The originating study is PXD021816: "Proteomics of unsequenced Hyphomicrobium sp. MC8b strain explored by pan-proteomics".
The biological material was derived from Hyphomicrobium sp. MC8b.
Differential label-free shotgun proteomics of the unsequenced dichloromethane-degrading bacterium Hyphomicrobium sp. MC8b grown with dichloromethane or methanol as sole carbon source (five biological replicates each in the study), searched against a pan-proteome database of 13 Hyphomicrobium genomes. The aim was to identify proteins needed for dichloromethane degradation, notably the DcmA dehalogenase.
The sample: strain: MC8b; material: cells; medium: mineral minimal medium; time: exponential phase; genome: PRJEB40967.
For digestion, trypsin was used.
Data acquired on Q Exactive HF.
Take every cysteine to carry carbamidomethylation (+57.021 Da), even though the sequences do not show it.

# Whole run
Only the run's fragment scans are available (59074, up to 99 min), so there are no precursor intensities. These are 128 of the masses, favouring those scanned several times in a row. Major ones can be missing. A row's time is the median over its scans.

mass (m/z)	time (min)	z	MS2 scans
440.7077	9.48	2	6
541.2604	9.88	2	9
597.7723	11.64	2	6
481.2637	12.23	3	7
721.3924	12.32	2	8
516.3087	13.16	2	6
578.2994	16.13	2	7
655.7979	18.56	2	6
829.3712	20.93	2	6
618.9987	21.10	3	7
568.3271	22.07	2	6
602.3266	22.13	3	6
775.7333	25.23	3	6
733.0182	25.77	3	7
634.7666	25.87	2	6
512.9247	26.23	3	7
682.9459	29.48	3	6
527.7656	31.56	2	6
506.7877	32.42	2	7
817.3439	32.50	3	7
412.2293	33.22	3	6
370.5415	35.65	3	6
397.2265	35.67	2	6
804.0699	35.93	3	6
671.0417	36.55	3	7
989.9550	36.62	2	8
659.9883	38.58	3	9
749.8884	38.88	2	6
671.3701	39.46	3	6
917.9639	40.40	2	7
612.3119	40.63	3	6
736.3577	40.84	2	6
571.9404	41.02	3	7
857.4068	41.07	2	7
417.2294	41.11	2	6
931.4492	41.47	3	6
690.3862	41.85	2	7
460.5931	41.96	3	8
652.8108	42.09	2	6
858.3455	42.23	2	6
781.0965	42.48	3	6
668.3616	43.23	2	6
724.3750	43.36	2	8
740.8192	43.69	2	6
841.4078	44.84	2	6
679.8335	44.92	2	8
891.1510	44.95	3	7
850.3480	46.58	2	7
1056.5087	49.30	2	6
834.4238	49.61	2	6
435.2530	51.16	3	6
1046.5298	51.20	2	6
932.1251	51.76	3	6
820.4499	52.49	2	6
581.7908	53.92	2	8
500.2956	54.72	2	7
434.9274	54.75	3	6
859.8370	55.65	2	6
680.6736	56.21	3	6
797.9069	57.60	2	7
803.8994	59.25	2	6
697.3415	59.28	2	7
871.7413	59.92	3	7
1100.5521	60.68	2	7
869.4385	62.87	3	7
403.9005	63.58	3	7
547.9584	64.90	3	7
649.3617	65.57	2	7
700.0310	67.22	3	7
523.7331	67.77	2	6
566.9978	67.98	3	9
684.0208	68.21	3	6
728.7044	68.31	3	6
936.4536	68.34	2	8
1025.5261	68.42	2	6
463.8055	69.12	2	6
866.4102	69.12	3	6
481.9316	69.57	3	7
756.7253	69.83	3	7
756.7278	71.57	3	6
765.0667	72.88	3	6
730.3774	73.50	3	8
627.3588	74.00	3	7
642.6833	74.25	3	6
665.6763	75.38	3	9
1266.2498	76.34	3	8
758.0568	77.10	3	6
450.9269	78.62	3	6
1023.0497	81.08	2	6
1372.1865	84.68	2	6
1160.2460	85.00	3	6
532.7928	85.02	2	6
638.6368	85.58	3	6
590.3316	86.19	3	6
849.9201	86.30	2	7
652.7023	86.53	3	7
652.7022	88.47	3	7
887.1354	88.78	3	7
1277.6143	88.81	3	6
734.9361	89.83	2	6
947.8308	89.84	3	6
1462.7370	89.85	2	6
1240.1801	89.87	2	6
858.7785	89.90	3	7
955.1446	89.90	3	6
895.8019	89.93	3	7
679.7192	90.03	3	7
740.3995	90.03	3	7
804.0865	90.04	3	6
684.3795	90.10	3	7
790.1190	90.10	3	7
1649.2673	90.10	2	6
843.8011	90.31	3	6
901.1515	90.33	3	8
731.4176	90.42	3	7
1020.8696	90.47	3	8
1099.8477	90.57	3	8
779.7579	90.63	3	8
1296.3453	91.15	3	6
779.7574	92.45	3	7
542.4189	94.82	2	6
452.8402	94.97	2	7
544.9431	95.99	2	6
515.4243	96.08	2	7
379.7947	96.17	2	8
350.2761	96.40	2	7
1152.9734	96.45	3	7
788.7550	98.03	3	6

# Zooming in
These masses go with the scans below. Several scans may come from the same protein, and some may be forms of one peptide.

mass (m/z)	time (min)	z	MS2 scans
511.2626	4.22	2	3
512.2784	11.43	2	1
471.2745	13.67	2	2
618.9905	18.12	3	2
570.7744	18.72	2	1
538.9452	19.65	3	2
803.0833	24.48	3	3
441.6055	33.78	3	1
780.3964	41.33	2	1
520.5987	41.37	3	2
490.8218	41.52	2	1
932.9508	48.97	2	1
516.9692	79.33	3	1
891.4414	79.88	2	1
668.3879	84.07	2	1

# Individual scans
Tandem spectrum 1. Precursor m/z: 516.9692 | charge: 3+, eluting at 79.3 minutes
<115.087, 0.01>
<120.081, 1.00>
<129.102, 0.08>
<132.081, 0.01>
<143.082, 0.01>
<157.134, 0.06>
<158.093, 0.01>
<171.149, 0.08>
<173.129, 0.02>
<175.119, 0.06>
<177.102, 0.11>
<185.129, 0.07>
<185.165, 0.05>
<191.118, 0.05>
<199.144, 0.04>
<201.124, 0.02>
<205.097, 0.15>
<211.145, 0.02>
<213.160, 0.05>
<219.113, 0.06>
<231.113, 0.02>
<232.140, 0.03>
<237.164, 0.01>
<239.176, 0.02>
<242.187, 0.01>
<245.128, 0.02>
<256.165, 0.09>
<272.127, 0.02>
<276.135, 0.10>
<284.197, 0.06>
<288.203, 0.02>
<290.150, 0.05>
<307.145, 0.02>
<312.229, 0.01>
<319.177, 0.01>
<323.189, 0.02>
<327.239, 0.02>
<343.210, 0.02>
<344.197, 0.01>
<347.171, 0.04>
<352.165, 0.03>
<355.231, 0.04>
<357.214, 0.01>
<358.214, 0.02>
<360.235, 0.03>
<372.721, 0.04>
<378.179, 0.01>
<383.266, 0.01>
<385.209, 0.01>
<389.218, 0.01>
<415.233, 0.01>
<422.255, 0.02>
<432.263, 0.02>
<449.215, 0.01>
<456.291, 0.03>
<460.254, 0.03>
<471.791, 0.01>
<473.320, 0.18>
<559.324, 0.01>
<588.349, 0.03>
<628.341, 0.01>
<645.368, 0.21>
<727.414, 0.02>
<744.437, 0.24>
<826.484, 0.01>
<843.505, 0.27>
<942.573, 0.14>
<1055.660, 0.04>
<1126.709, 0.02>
Suggested sequence: FGFAALVVVGDLKGR (99%)
Source protein: Small ribosomal subunit protein uS5 (rpsE, A0A1I7NCP8, Hyphomicrobium facile)
Assigned peaks: 175.119 = y1 | 232.140 = y2 | 360.235 = y3 | 473.320 = y4 | 237.164 = y4++ | 588.349 = y5 | 645.368 = y6 | 323.189 = y6++ | 744.437 = y7 | 372.721 = y7++ | 843.505 = y8 | 422.255 = y8++ | 942.573 = y9 | 471.791 = y9++ | 1055.660 = y10 | 205.097 = b2 | 352.165 = b3 | 158.093 = y1-NH3 | 343.210 = y3-NH3 | 456.291 = y4-NH3 | 628.341 = y6-NH3 | 727.414 = y7-NH3 | 826.484 = y8-NH3 | 177.102 = a2 | 115.087 = AA-CO internal | 143.082 = AA internal | 157.134 = AL-CO internal | 171.149 = VV-CO internal | 185.129 = AL internal | 185.165 = LV-CO internal | 191.118 = FA-CO internal | 199.144 = VV internal | 213.160 = LV internal | 219.113 = FA internal | 242.187 = LK internal | 256.165 = AAL internal | 272.127 = VGD internal | 276.135 = GFA internal | 284.197 = ALV internal | 290.150 = FAA internal | 312.229 = LVV internal | 347.171 = GFAA internal | 357.214 = DLK internal | 383.266 = ALVV internal | 385.209 = VGDL internal | 120.081 = Imm-F

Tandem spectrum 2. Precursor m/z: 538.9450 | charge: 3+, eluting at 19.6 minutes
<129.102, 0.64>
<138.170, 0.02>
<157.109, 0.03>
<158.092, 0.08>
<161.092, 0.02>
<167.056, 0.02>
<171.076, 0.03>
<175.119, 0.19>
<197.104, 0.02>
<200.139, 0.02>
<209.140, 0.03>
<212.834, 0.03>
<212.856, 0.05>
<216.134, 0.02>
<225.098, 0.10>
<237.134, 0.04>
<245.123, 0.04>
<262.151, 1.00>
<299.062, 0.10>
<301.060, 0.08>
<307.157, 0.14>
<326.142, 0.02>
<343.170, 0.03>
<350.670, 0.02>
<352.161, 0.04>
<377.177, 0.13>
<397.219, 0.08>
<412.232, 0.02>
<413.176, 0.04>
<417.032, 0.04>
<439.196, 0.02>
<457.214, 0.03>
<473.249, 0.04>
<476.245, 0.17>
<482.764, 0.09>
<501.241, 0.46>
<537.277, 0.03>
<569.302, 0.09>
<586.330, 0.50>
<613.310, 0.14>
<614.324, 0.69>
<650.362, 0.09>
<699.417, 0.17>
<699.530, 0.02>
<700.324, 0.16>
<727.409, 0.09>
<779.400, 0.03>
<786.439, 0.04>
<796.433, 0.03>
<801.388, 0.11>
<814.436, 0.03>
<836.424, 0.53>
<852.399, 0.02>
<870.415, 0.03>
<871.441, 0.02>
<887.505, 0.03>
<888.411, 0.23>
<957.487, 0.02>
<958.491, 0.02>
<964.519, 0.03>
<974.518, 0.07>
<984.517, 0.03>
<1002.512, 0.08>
Suggested sequence: RGE[Methyl]SGLISTSHVDSR (30%) or RGE[Methyl]SGIISTSHVDSR (30%) or anything else (40%)
The sequence fits with Ile and with Leu.
Source protein: Mucoidy inhibitor A (HYPDE_35633, N0B6Z3, Hyphomicrobium denitrificans), if the peptide is right
Assigned peaks (first sequence): 175.119 = y1 | 262.151 = y2 | 377.177 = y3 | 476.245 = y4 | 613.310 = y5 | 307.157 = y5++ | 700.324 = y6 | 350.670 = y6++ | 801.388 = y7 | 888.411 = y8 | 501.241 = b5 | 614.324 = b6 | 727.409 = b7 | 814.436 = b8 | 1002.512 = b10 | 157.109 = y1-H2O | 158.092 = y1-NH3 | 245.123 = y2-NH3 | 870.415 = y8-H2O | 197.104 = b2-NH3 | 796.433 = b8-H2O | 984.517 = b10-H2O | 473.249 = a5 | 586.330 = a6 | 699.417 = a7 | 209.140 = HV-CO internal | 225.098 = SH internal | 237.134 = HV internal | 352.161 = HVD internal | 413.176 = STSH internal | 439.196 = SHVD internal

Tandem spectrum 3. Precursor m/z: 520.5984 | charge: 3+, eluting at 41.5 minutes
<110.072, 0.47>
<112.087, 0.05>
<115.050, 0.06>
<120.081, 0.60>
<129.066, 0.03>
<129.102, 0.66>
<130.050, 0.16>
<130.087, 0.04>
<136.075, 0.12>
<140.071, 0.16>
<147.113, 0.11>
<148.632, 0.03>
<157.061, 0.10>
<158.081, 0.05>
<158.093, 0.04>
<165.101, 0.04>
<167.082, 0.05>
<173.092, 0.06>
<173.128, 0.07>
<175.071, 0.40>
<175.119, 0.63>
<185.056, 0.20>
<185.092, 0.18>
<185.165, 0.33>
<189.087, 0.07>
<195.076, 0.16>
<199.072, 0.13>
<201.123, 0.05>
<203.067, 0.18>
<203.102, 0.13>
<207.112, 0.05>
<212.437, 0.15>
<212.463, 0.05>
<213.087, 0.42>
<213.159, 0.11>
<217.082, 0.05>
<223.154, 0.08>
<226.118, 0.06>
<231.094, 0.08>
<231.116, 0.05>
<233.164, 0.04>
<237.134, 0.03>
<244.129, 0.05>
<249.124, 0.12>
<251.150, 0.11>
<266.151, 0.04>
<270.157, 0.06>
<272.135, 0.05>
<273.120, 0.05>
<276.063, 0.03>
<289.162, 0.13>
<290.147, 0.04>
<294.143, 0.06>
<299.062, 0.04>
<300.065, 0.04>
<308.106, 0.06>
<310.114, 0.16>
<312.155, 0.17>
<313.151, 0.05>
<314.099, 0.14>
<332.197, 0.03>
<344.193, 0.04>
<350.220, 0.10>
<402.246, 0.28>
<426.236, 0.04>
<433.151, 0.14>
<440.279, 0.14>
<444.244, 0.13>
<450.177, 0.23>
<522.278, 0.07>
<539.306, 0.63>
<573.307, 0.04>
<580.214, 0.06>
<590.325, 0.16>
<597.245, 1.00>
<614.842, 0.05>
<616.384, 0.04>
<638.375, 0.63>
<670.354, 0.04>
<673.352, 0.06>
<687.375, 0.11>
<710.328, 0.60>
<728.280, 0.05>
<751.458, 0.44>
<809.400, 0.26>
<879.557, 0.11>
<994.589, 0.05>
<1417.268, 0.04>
Suggested sequence: DSEFSDKLVHINR (99%)
Source protein: Small ribosomal subunit protein uS5 (rpsE, A0A1I7NCP8, Hyphomicrobium facile)
Assigned peaks: 175.119 = y1 | 289.162 = y2 | 402.246 = y3 | 539.306 = y4 | 270.157 = y4++ | 638.375 = y5 | 751.458 = y6 | 879.557 = y7 | 440.279 = y7++ | 994.589 = y8 | 614.842 = y10++ | 203.067 = b2 | 158.093 = y1-NH3 | 272.135 = y2-NH3 | 522.278 = y4-NH3 | 670.354 = y11-H2O++ | 185.056 = b2-H2O | 314.099 = b3-H2O | 175.071 = a2 | 350.220 = LVH internal | 444.244 = SDKL internal | 110.072 = Imm-H | 112.087 = Imm-R-NH3 | 120.081 = Imm-F

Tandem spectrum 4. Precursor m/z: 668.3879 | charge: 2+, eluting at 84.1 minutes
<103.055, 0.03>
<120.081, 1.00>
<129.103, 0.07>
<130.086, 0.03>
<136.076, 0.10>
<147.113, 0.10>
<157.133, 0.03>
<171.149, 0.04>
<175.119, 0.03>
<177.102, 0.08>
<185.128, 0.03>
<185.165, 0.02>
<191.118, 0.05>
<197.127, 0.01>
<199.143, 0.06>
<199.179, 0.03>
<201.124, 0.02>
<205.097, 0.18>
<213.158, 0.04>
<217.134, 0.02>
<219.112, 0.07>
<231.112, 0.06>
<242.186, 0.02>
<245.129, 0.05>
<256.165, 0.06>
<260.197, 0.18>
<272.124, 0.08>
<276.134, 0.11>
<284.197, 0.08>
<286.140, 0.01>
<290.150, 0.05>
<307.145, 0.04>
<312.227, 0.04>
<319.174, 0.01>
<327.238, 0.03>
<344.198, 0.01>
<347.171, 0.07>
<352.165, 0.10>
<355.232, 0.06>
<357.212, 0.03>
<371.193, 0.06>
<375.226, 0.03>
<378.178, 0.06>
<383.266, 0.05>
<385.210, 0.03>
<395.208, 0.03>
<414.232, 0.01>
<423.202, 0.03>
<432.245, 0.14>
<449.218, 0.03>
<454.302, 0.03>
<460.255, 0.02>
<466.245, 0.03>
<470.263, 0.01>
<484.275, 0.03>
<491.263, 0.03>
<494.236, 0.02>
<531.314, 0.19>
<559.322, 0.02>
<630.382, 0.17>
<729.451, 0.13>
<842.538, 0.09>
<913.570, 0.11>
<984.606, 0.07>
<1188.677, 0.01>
Relative to scan 1, this peptide measures about 213.12 Da lighter. Shared peaks include that scan's b2 and b3. Moved by the same mass: scan 1's y3 to 147.113 (y1 here), y4 to 260.197 (y2 here), y5 to 375.226 (y3 here), y6 to 432.245 (y4 here), y7 to 531.314 (y5 here).
Suggested sequence: FGFAALVVVGDLK (99%)
Source protein: Small ribosomal subunit protein uS5 (rpsE, A0A1I7NCP8, Hyphomicrobium facile)
Assigned peaks: 147.113 = y1 | 260.197 = y2 | 375.226 = y3 | 432.245 = y4 | 531.314 = y5 | 630.382 = y6 | 729.451 = y7 | 842.538 = y8 | 913.570 = y9 | 984.606 = y10 | 205.097 = b2 | 352.165 = b3 | 423.202 = b4 | 494.236 = b5 | 129.103 = y1-H2O | 130.086 = y1-NH3 | 242.186 = y2-H2O | 357.212 = y3-H2O | 414.232 = y4-H2O | 177.102 = a2 | 395.208 = a4 | 466.245 = a5 | 157.133 = AL-CO internal | 171.149 = VV-CO internal | 185.128 = AL internal | 185.165 = LV-CO internal | 191.118 = FA-CO internal | 199.143 = VV internal | 213.158 = LV internal | 219.112 = FA internal | 256.165 = AAL internal | 272.124 = VGD internal | 276.134 = GFA internal | 284.197 = ALV internal | 286.140 = GDL internal | 290.150 = FAA internal | 312.227 = LVV internal | 347.171 = GFAA internal | 355.232 = AALV internal | 371.193 = VVGD internal | 383.266 = ALVV internal | 385.210 = VGDL internal | 120.081 = Imm-F

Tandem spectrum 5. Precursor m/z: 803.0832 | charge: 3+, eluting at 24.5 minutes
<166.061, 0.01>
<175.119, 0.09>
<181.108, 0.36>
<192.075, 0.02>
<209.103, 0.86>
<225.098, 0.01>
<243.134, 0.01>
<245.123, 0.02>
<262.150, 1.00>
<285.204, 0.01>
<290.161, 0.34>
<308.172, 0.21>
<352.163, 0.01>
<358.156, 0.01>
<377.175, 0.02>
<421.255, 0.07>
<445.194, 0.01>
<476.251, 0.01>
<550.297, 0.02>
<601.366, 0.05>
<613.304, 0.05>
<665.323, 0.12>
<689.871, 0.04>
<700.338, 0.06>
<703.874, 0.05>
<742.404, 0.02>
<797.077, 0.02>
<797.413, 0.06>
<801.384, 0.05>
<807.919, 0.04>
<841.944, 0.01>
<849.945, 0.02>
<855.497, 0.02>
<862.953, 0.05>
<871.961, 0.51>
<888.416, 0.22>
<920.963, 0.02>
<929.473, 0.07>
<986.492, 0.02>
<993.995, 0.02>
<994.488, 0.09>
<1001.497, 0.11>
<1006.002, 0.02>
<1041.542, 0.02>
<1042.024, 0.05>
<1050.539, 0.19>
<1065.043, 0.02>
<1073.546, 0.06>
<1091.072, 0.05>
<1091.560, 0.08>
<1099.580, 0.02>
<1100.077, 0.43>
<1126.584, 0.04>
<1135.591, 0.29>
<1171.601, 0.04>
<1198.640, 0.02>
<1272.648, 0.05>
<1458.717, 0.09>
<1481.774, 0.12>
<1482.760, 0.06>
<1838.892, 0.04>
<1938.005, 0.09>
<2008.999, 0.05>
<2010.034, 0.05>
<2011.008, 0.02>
Suggested sequence: HAVLEEKRGESGLISTSHVDSR (50%) or HAVLEEKRGESGIISTSHVDSR (50%)
The sequence fits with Ile and with Leu.
Source protein: Mucoidy inhibitor A (HYPDE_35633, N0B6Z3, Hyphomicrobium denitrificans)
Assigned peaks (first sequence): 175.119 = y1 | 262.150 = y2 | 377.175 = y3 | 476.251 = y4 | 613.304 = y5 | 700.338 = y6 | 801.384 = y7 | 888.416 = y8 | 1001.497 = y9 | 1171.601 = y11 | 929.473 = y17++ | 993.995 = y18++ | 1050.539 = y19++ | 1100.077 = y20++ | 1135.591 = y21++ | 209.103 = b2 | 308.172 = b3 | 421.255 = b4 | 550.297 = b5 | 703.874 = b13++ | 1073.546 = b20++ | 245.123 = y2-NH3 | 920.963 = y17-NH3++ | 1041.542 = y19-H2O++ | 1042.024 = y19-NH3++ | 1091.072 = y20-H2O++ | 1091.560 = y20-NH3++ | 1126.584 = y21-H2O++ | 290.161 = b3-H2O | 1065.043 = b20-NH3++ | 181.108 = a2 | 797.077 = prec-H2O+++ | 797.413 = prec-NH3+++ | 225.098 = SH internal | 243.134 = LE internal | 285.204 = KR internal | 352.163 = HVD internal

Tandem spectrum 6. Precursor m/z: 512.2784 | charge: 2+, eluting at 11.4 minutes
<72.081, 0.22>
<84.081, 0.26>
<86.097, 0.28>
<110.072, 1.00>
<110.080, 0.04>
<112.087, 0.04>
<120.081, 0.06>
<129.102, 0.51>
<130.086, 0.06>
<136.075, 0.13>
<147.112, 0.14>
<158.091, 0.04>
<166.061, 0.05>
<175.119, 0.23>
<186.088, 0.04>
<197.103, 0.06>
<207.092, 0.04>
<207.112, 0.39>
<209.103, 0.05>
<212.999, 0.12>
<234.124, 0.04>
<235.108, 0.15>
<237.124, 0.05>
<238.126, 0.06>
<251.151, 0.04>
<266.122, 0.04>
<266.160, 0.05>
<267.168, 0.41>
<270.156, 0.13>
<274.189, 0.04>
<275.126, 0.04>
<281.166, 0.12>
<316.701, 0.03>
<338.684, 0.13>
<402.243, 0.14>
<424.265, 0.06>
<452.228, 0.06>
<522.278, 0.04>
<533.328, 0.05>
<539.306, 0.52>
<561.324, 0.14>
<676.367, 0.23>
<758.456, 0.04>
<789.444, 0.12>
Suggested sequence: SFLHHQVR (99%)
Source protein: tRNA pseudouridine synthase A (truA, A0A1I7MVL6, Hyphomicrobium facile)
Assigned peaks: 175.119 = y1 | 274.189 = y2 | 402.243 = y3 | 539.306 = y4 | 270.156 = y4++ | 676.367 = y5 | 338.684 = y5++ | 789.444 = y6 | 235.108 = b2 | 158.091 = y1-NH3 | 522.278 = y4-NH3 | 234.124 = b4-H2O++ | 207.112 = a2 | 251.151 = LH internal | 275.126 = HH internal | 72.081 = Imm-V | 86.097 = Imm-L/I | 110.072 = Imm-H | 112.087 = Imm-R-NH3 | 120.081 = Imm-F

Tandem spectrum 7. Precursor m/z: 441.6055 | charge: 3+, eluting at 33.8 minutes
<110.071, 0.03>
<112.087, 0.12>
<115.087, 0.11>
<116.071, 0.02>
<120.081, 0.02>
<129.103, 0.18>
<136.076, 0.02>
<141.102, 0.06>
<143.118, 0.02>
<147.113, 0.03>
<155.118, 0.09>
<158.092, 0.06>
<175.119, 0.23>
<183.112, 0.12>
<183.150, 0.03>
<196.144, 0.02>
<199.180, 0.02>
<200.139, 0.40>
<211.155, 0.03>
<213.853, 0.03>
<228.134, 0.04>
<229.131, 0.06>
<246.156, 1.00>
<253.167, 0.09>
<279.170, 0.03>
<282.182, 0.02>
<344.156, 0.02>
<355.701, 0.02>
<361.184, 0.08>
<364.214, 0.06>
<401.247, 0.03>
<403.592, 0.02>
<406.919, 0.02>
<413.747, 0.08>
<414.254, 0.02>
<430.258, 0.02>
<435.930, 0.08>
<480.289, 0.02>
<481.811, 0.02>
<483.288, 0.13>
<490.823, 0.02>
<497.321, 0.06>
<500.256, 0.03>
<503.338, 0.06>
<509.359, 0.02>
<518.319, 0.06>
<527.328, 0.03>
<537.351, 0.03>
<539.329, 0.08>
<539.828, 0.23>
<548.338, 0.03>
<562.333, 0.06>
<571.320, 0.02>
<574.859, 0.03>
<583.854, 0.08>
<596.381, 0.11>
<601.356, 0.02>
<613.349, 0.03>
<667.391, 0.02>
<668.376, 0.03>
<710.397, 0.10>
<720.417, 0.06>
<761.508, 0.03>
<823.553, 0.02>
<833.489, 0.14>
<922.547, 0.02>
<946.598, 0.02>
Suggested sequence: NLLRVPLRDAR (99%)
Source protein: Small ribosomal subunit protein uS5 (rpsE, A0A1I7NCP8, Hyphomicrobium facile)
Assigned peaks: 175.119 = y1 | 246.156 = y2 | 361.184 = y3 | 364.214 = y6++ | 413.747 = y7++ | 548.338 = y9++ | 403.592 = y10+++ | 228.134 = b2 | 497.321 = b4 | 596.381 = b5 | 481.811 = b8++ | 539.329 = b9++ | 158.092 = y1-NH3 | 229.131 = y2-NH3 | 344.156 = y3-NH3 | 500.256 = y4-NH3 | 613.349 = y5-NH3 | 710.397 = y6-NH3 | 355.701 = y6-NH3++ | 483.288 = y8-NH3++ | 539.828 = y9-NH3++ | 480.289 = b4-NH3 | 200.139 = a2 | 435.930 = prec-NH3+++ | 112.087 = Imm-R-NH3

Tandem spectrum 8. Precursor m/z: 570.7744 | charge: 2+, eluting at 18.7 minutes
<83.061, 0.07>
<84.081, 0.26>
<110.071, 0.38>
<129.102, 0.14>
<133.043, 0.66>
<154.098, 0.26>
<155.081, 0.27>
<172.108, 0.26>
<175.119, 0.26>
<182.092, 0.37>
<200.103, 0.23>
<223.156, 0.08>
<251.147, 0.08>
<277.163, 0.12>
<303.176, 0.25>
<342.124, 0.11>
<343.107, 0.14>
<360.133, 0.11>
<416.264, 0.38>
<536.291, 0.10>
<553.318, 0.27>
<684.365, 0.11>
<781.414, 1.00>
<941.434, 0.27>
Suggested sequence: QACPMHLGAR (99%)
Source protein: Glutathione S-transferase (HYPDE_33388, N0BDZ6, Hyphomicrobium denitrificans)
Assigned peaks: 175.119 = y1 | 303.176 = y3 | 416.264 = y4 | 553.318 = y5 | 277.163 = y5++ | 684.365 = y6 | 781.414 = y7 | 941.434 = y8 | 200.103 = b2 | 360.133 = b3 | 536.291 = y5-NH3 | 182.092 = b2-H2O | 342.124 = b3-H2O | 343.107 = b3-NH3 | 172.108 = a2 | 110.071 = Imm-H | 133.043 = Imm-C(cam)

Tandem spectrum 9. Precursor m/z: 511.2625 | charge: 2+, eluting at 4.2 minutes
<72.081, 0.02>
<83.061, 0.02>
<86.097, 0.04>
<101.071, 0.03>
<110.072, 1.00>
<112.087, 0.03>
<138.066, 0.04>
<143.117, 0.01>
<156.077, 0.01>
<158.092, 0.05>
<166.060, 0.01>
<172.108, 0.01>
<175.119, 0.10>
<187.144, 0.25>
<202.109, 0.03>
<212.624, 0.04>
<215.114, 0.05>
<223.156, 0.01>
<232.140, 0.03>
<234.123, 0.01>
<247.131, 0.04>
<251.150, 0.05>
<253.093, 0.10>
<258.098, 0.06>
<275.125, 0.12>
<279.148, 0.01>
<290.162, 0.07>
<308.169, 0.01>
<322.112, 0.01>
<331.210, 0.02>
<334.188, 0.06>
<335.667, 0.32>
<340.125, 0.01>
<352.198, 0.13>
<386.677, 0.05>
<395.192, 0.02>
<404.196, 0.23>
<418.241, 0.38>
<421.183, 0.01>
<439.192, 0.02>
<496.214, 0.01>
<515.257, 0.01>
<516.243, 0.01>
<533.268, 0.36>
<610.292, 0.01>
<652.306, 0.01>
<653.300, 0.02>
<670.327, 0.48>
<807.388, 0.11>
Suggested sequence: TLHHDSVGR (99%)
Source protein: Small ribosomal subunit protein uS5 (rpsE, A0A1I7NCP8, Hyphomicrobium facile)
Assigned peaks: 175.119 = y1 | 232.140 = y2 | 331.210 = y3 | 418.241 = y4 | 533.268 = y5 | 670.327 = y6 | 335.667 = y6++ | 807.388 = y7 | 404.196 = y7++ | 352.198 = b3 | 158.092 = y1-NH3 | 215.114 = y2-NH3 | 515.257 = y5-H2O | 516.243 = y5-NH3 | 653.300 = y6-NH3 | 395.192 = y7-H2O++ | 334.188 = b3-H2O | 187.144 = a2 | 223.156 = LH-CO internal | 247.131 = HH-CO internal | 251.150 = LH internal | 253.093 = HD internal | 275.125 = HH internal | 322.112 = HDS-H2O internal | 340.125 = HDS internal | 439.192 = HDSV internal | 72.081 = Imm-V | 86.097 = Imm-L/I | 110.072 = Imm-H | 112.087 = Imm-R-NH3

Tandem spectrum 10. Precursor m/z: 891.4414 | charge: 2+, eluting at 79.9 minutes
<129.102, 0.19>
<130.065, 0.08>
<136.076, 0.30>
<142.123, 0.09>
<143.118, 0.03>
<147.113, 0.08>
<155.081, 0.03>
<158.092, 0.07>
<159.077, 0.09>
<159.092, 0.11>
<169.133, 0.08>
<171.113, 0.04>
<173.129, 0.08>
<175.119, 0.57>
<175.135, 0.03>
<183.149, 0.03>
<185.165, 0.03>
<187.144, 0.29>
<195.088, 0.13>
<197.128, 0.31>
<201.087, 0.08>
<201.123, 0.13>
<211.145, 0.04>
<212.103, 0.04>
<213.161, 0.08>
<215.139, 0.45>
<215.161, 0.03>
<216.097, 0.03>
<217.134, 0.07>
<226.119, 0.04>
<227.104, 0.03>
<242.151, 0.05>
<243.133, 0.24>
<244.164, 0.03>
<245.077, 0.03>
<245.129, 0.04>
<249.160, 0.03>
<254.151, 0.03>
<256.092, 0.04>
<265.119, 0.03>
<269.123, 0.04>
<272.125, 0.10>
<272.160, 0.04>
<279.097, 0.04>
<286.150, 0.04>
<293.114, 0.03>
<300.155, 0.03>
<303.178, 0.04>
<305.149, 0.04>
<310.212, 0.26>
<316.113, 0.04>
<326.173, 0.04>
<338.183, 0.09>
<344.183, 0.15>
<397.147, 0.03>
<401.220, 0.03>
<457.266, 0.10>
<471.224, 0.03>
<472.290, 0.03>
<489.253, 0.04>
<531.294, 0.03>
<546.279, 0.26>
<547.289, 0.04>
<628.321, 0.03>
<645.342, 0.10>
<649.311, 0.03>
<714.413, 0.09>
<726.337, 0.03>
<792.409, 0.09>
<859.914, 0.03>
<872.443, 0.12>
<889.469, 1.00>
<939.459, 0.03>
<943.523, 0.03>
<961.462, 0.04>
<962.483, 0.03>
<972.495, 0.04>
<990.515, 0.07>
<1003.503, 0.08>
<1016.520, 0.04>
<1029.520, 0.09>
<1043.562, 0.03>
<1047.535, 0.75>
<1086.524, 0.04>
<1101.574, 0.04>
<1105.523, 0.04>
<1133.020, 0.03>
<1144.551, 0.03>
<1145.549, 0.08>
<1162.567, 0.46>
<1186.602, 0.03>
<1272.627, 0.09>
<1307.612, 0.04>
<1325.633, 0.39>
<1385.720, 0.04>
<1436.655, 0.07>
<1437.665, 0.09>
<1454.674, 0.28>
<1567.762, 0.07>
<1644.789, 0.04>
Suggested sequence: ITIEYDGTPFVGWQR (90%)
Source protein: tRNA pseudouridine synthase A (truA, A0A1I7MVL6, Hyphomicrobium facile)
Assigned peaks: 175.119 = y1 | 303.178 = y2 | 489.253 = y3 | 546.279 = y4 | 645.342 = y5 | 792.409 = y6 | 889.469 = y7 | 990.515 = y8 | 1047.535 = y9 | 1162.567 = y10 | 1325.633 = y11 | 1454.674 = y12 | 1567.762 = y13 | 215.139 = b2 | 457.266 = b4 | 158.092 = y1-NH3 | 286.150 = y2-NH3 | 628.321 = y5-NH3 | 872.443 = y7-NH3 | 972.495 = y8-H2O | 1029.520 = y9-H2O | 1144.551 = y10-H2O | 1145.549 = y10-NH3 | 1307.612 = y11-H2O | 1436.655 = y12-H2O | 197.128 = b2-H2O | 310.212 = b3-H2O | 187.144 = a2 | 159.077 = GT internal | 217.134 = PF-CO internal | 243.133 = IE internal | 245.129 = PF internal | 265.119 = EY-CO internal | 279.097 = YD internal | 293.114 = EY internal | 326.173 = TIE-H2O internal | 344.183 = TIE internal | 401.220 = PFVG internal | 136.076 = Imm-Y | 159.092 = Imm-W | 1437.665 = y12-H2O isotope

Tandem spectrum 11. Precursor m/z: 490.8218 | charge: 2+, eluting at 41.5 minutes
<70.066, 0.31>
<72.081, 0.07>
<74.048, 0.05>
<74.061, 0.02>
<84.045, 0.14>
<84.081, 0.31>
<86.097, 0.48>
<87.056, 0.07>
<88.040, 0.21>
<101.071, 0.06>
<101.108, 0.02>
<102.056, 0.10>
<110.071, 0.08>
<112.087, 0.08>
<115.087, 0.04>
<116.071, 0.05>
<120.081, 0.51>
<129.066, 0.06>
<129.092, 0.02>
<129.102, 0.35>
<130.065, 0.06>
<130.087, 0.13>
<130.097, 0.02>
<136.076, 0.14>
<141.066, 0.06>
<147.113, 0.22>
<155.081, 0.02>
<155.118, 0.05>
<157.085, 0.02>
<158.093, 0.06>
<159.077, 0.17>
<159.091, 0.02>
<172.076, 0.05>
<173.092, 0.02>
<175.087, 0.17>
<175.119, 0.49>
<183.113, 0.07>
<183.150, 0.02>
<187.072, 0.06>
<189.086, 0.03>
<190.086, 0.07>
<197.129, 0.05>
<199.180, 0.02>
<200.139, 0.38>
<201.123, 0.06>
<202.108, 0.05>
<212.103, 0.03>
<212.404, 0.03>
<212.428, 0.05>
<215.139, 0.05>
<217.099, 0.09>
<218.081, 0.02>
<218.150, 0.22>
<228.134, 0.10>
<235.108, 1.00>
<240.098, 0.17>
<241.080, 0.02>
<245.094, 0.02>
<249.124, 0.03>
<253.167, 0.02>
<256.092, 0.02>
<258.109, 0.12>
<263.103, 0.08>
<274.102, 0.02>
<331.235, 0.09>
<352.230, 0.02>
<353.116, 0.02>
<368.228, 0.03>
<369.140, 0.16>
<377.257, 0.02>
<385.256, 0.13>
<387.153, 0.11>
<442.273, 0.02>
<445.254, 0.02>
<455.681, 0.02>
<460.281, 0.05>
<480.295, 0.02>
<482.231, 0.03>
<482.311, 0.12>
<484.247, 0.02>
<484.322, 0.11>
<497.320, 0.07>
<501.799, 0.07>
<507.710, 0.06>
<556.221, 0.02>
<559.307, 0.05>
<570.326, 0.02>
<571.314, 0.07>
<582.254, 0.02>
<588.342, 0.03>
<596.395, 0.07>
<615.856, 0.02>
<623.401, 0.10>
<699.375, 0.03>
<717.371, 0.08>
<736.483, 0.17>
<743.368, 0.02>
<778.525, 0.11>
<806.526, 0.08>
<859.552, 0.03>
Compared with scan 7, the neutral mass is about 342.17 Da lighter. Recurring here: that scan's b2, b4 and y1. Moved by the same mass, divided by the ion's charge: scan 7's y9++ to 377.257 (y6++ here).
Suggested sequence: NLLRVPLR (85%) or anything else (15%)
Source protein: Small ribosomal subunit protein uS5 (rpsE, A0A1I7NCP8, Hyphomicrobium facile)
Assigned peaks: 175.119 = y1 | 385.256 = y3 | 484.322 = y4 | 377.257 = y6++ | 228.134 = b2 | 497.320 = b4 | 806.526 = b7 | 158.093 = y1-NH3 | 368.228 = y3-NH3 | 623.401 = y5-NH3 | 736.483 = y6-NH3 | 480.295 = b4-NH3 | 87.056 = a1 | 200.139 = a2 | 778.525 = a7 | 482.311 = prec-NH3++ | 70.066 = Imm-P | 72.081 = Imm-V | 86.097 = Imm-L/I | 112.087 = Imm-R-NH3

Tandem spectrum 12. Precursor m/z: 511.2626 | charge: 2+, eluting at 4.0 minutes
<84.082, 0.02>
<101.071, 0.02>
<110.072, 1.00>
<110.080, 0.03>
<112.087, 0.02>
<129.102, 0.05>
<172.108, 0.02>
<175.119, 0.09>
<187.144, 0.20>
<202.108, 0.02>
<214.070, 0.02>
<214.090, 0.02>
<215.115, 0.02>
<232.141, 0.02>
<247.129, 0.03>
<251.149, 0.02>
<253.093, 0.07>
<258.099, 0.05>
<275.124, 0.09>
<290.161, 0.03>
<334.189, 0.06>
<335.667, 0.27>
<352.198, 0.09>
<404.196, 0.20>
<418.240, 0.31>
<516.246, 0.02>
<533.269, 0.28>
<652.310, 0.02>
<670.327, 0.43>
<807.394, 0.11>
The same precursor as scan 9 and at about the same time. Recurring here: that scan's y1, y2, y4, y5, y6, y6++, y7 and y7++.
Suggested sequence: TLHHDSVGR (99%)
Source protein: Small ribosomal subunit protein uS5 (rpsE, A0A1I7NCP8, Hyphomicrobium facile)
Assigned peaks: 175.119 = y1 | 232.141 = y2 | 418.240 = y4 | 533.269 = y5 | 670.327 = y6 | 335.667 = y6++ | 807.394 = y7 | 404.196 = y7++ | 352.198 = b3 | 215.115 = y2-NH3 | 516.246 = y5-NH3 | 652.310 = y6-H2O | 334.189 = b3-H2O | 187.144 = a2 | 247.129 = HH-CO internal | 251.149 = LH internal | 253.093 = HD internal | 275.124 = HH internal | 110.072 = Imm-H | 112.087 = Imm-R-NH3

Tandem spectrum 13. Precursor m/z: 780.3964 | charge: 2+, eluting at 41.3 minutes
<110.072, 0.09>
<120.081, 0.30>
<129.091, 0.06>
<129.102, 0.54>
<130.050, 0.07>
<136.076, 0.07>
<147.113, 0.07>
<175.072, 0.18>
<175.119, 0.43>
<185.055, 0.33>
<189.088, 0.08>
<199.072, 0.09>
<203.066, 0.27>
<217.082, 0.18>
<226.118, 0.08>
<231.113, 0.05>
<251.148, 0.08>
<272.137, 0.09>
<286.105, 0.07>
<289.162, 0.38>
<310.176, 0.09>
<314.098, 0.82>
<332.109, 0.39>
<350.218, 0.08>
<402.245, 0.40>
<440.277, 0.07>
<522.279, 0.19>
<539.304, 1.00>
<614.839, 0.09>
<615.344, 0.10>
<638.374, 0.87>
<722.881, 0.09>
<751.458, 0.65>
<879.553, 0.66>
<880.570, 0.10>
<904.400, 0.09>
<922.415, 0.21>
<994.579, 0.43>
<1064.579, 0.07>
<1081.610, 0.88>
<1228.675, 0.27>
Same neutral mass as scan 3, at another charge and at about the same time. The peaks in common include that scan's y3, y4, y5, y6, y7, y7++, y8 and y10++.
Suggested sequence: DSEFSDKLVHINR (99%)
Source protein: Small ribosomal subunit protein uS5 (rpsE, A0A1I7NCP8, Hyphomicrobium facile)
Assigned peaks: 175.119 = y1 | 289.162 = y2 | 402.245 = y3 | 539.304 = y4 | 638.374 = y5 | 751.458 = y6 | 879.553 = y7 | 440.277 = y7++ | 994.579 = y8 | 1081.610 = y9 | 1228.675 = y10 | 614.839 = y10++ | 722.881 = y12++ | 203.066 = b2 | 332.109 = b3 | 922.415 = b8 | 272.137 = y2-NH3 | 522.279 = y4-NH3 | 1064.579 = y9-NH3 | 185.055 = b2-H2O | 314.098 = b3-H2O | 904.400 = b8-H2O | 175.072 = a2 | 189.088 = SE-CO internal | 199.072 = SE-H2O internal | 217.082 = SE internal | 251.148 = HI internal | 350.218 = LVH internal | 110.072 = Imm-H | 120.081 = Imm-F | 615.344 = y10++ isotope

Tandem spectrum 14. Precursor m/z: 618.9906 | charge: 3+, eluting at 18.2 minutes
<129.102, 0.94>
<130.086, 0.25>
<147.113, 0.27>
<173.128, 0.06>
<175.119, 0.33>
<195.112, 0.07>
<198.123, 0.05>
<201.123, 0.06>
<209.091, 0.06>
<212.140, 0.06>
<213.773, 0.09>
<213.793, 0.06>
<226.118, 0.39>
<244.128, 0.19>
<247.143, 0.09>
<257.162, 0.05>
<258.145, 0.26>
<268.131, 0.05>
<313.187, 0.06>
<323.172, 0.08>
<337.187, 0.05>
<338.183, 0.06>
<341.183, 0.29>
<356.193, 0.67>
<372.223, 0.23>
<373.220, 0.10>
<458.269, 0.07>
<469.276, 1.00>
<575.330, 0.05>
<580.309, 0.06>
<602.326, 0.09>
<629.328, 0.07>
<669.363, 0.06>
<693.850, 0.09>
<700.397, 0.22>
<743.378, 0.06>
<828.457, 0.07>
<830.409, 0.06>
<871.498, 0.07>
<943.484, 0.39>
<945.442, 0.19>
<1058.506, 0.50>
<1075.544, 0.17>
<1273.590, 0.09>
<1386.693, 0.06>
Suggested sequence: unidentified

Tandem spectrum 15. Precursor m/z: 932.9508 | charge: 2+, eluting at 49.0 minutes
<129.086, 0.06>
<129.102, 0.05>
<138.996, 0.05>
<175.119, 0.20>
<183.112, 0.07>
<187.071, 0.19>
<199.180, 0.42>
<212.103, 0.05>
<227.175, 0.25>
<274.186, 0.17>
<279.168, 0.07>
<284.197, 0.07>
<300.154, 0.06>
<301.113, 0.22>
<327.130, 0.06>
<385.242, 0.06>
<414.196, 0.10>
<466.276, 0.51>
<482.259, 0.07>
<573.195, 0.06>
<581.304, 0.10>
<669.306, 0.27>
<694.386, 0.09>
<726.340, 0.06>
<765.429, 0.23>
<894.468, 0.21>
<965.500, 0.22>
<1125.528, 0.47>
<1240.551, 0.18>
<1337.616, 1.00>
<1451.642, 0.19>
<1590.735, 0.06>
Suggested sequence: LLGENPDCAEALDKYR as its M+1 isotope (99%)
Assigned peaks: 175.119 = y1 | 466.276 = y3 | 581.304 = y4 | 694.386 = y5 | 765.429 = y6 | 894.468 = y7 | 965.500 = y8 | 1125.528 = y9 | 1240.551 = y10 | 1337.616 = y11 | 669.306 = y11++ | 1451.642 = y12 | 726.340 = y12++ | 227.175 = b2 | 284.197 = b3 | 199.180 = a2 | 187.071 = GE internal | 212.103 = NP internal | 300.154 = LGE internal | 301.113 = GEN internal | 327.130 = NPD internal | 414.196 = LGEN internal | 573.195 = PDCAE internal

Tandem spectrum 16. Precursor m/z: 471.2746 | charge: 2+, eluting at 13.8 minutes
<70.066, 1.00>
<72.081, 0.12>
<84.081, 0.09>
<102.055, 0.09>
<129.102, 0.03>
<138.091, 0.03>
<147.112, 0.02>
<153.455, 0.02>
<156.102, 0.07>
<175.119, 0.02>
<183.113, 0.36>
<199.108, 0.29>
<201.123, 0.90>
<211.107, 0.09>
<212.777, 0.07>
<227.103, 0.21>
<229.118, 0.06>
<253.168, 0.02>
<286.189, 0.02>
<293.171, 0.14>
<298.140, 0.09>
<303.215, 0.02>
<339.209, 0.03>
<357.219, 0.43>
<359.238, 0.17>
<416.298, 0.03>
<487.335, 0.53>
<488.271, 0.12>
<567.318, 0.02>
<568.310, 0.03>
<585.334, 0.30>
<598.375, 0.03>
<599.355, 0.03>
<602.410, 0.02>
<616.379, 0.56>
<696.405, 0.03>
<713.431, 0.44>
Suggested sequence: EVPEAIRK (95%)
Source protein: Small ribosomal subunit protein uS5 (rpsE, A0A1I7NCP8, Hyphomicrobium facile)
Assigned peaks: 147.112 = y1 | 303.215 = y2 | 416.298 = y3 | 487.335 = y4 | 616.379 = y5 | 713.431 = y6 | 357.219 = y6++ | 229.118 = b2 | 129.102 = y1-H2O | 286.189 = y2-NH3 | 599.355 = y5-NH3 | 696.405 = y6-NH3 | 211.107 = b2-H2O | 102.055 = a1 | 201.123 = a2 | 199.108 = PE-CO internal | 227.103 = PE internal | 298.140 = PEA internal | 70.066 = Imm-P | 72.081 = Imm-V | 84.081 = Imm-K-NH3

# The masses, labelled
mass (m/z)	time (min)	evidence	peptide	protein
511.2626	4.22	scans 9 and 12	TLHHDSVGR	rpsE
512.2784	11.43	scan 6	SFLHHQVR	truA
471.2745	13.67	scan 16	EVPEAIRK	rpsE
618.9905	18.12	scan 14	unknown	-
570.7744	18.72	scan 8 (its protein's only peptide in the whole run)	QACPMHLGAR	Glutathione S-transferase (N0BDZ6) (rests on one peptide)
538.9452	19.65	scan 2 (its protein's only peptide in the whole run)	RGE[Methyl]SGLISTSHVDSR (only a guess)	Mucoidy inhibitor A (N0B6Z3), if the peptide is right (rests on one peptide)
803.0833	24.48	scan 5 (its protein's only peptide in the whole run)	HAVLEEKRGESGLISTSHVDSR (I or L uncertain)	Mucoidy inhibitor A (N0B6Z3) (rests on one peptide)
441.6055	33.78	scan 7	NLLRVPLRDAR	rpsE
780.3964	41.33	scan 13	DSEFSDKLVHINR	rpsE
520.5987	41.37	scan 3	DSEFSDKLVHINR	rpsE
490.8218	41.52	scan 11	NLLRVPLR	rpsE
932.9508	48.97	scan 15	LLGENPDCAEALDKYR as its M+1 isotope	-
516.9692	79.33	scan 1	FGFAALVVVGDLKGR	rpsE
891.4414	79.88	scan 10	ITIEYDGTPFVGWQR	truA
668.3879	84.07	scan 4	FGFAALVVVGDLK	rpsE

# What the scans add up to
- Scans 1, 3, 4, 7, 9, 11, 12, 13 and 16: 7 peptides of Small ribosomal subunit protein uS5 (rpsE, A0A1I7NCP8, Hyphomicrobium facile). These scans cover residues 17-29, 40-54, 64-71 and 79-98 of its 191 residues.
- Scans 6 and 10: 2 peptides of tRNA pseudouridine synthase A (truA, A0A1I7MVL6, Hyphomicrobium facile). These scans cover residues 6-20 and 191-198 of its 266 residues.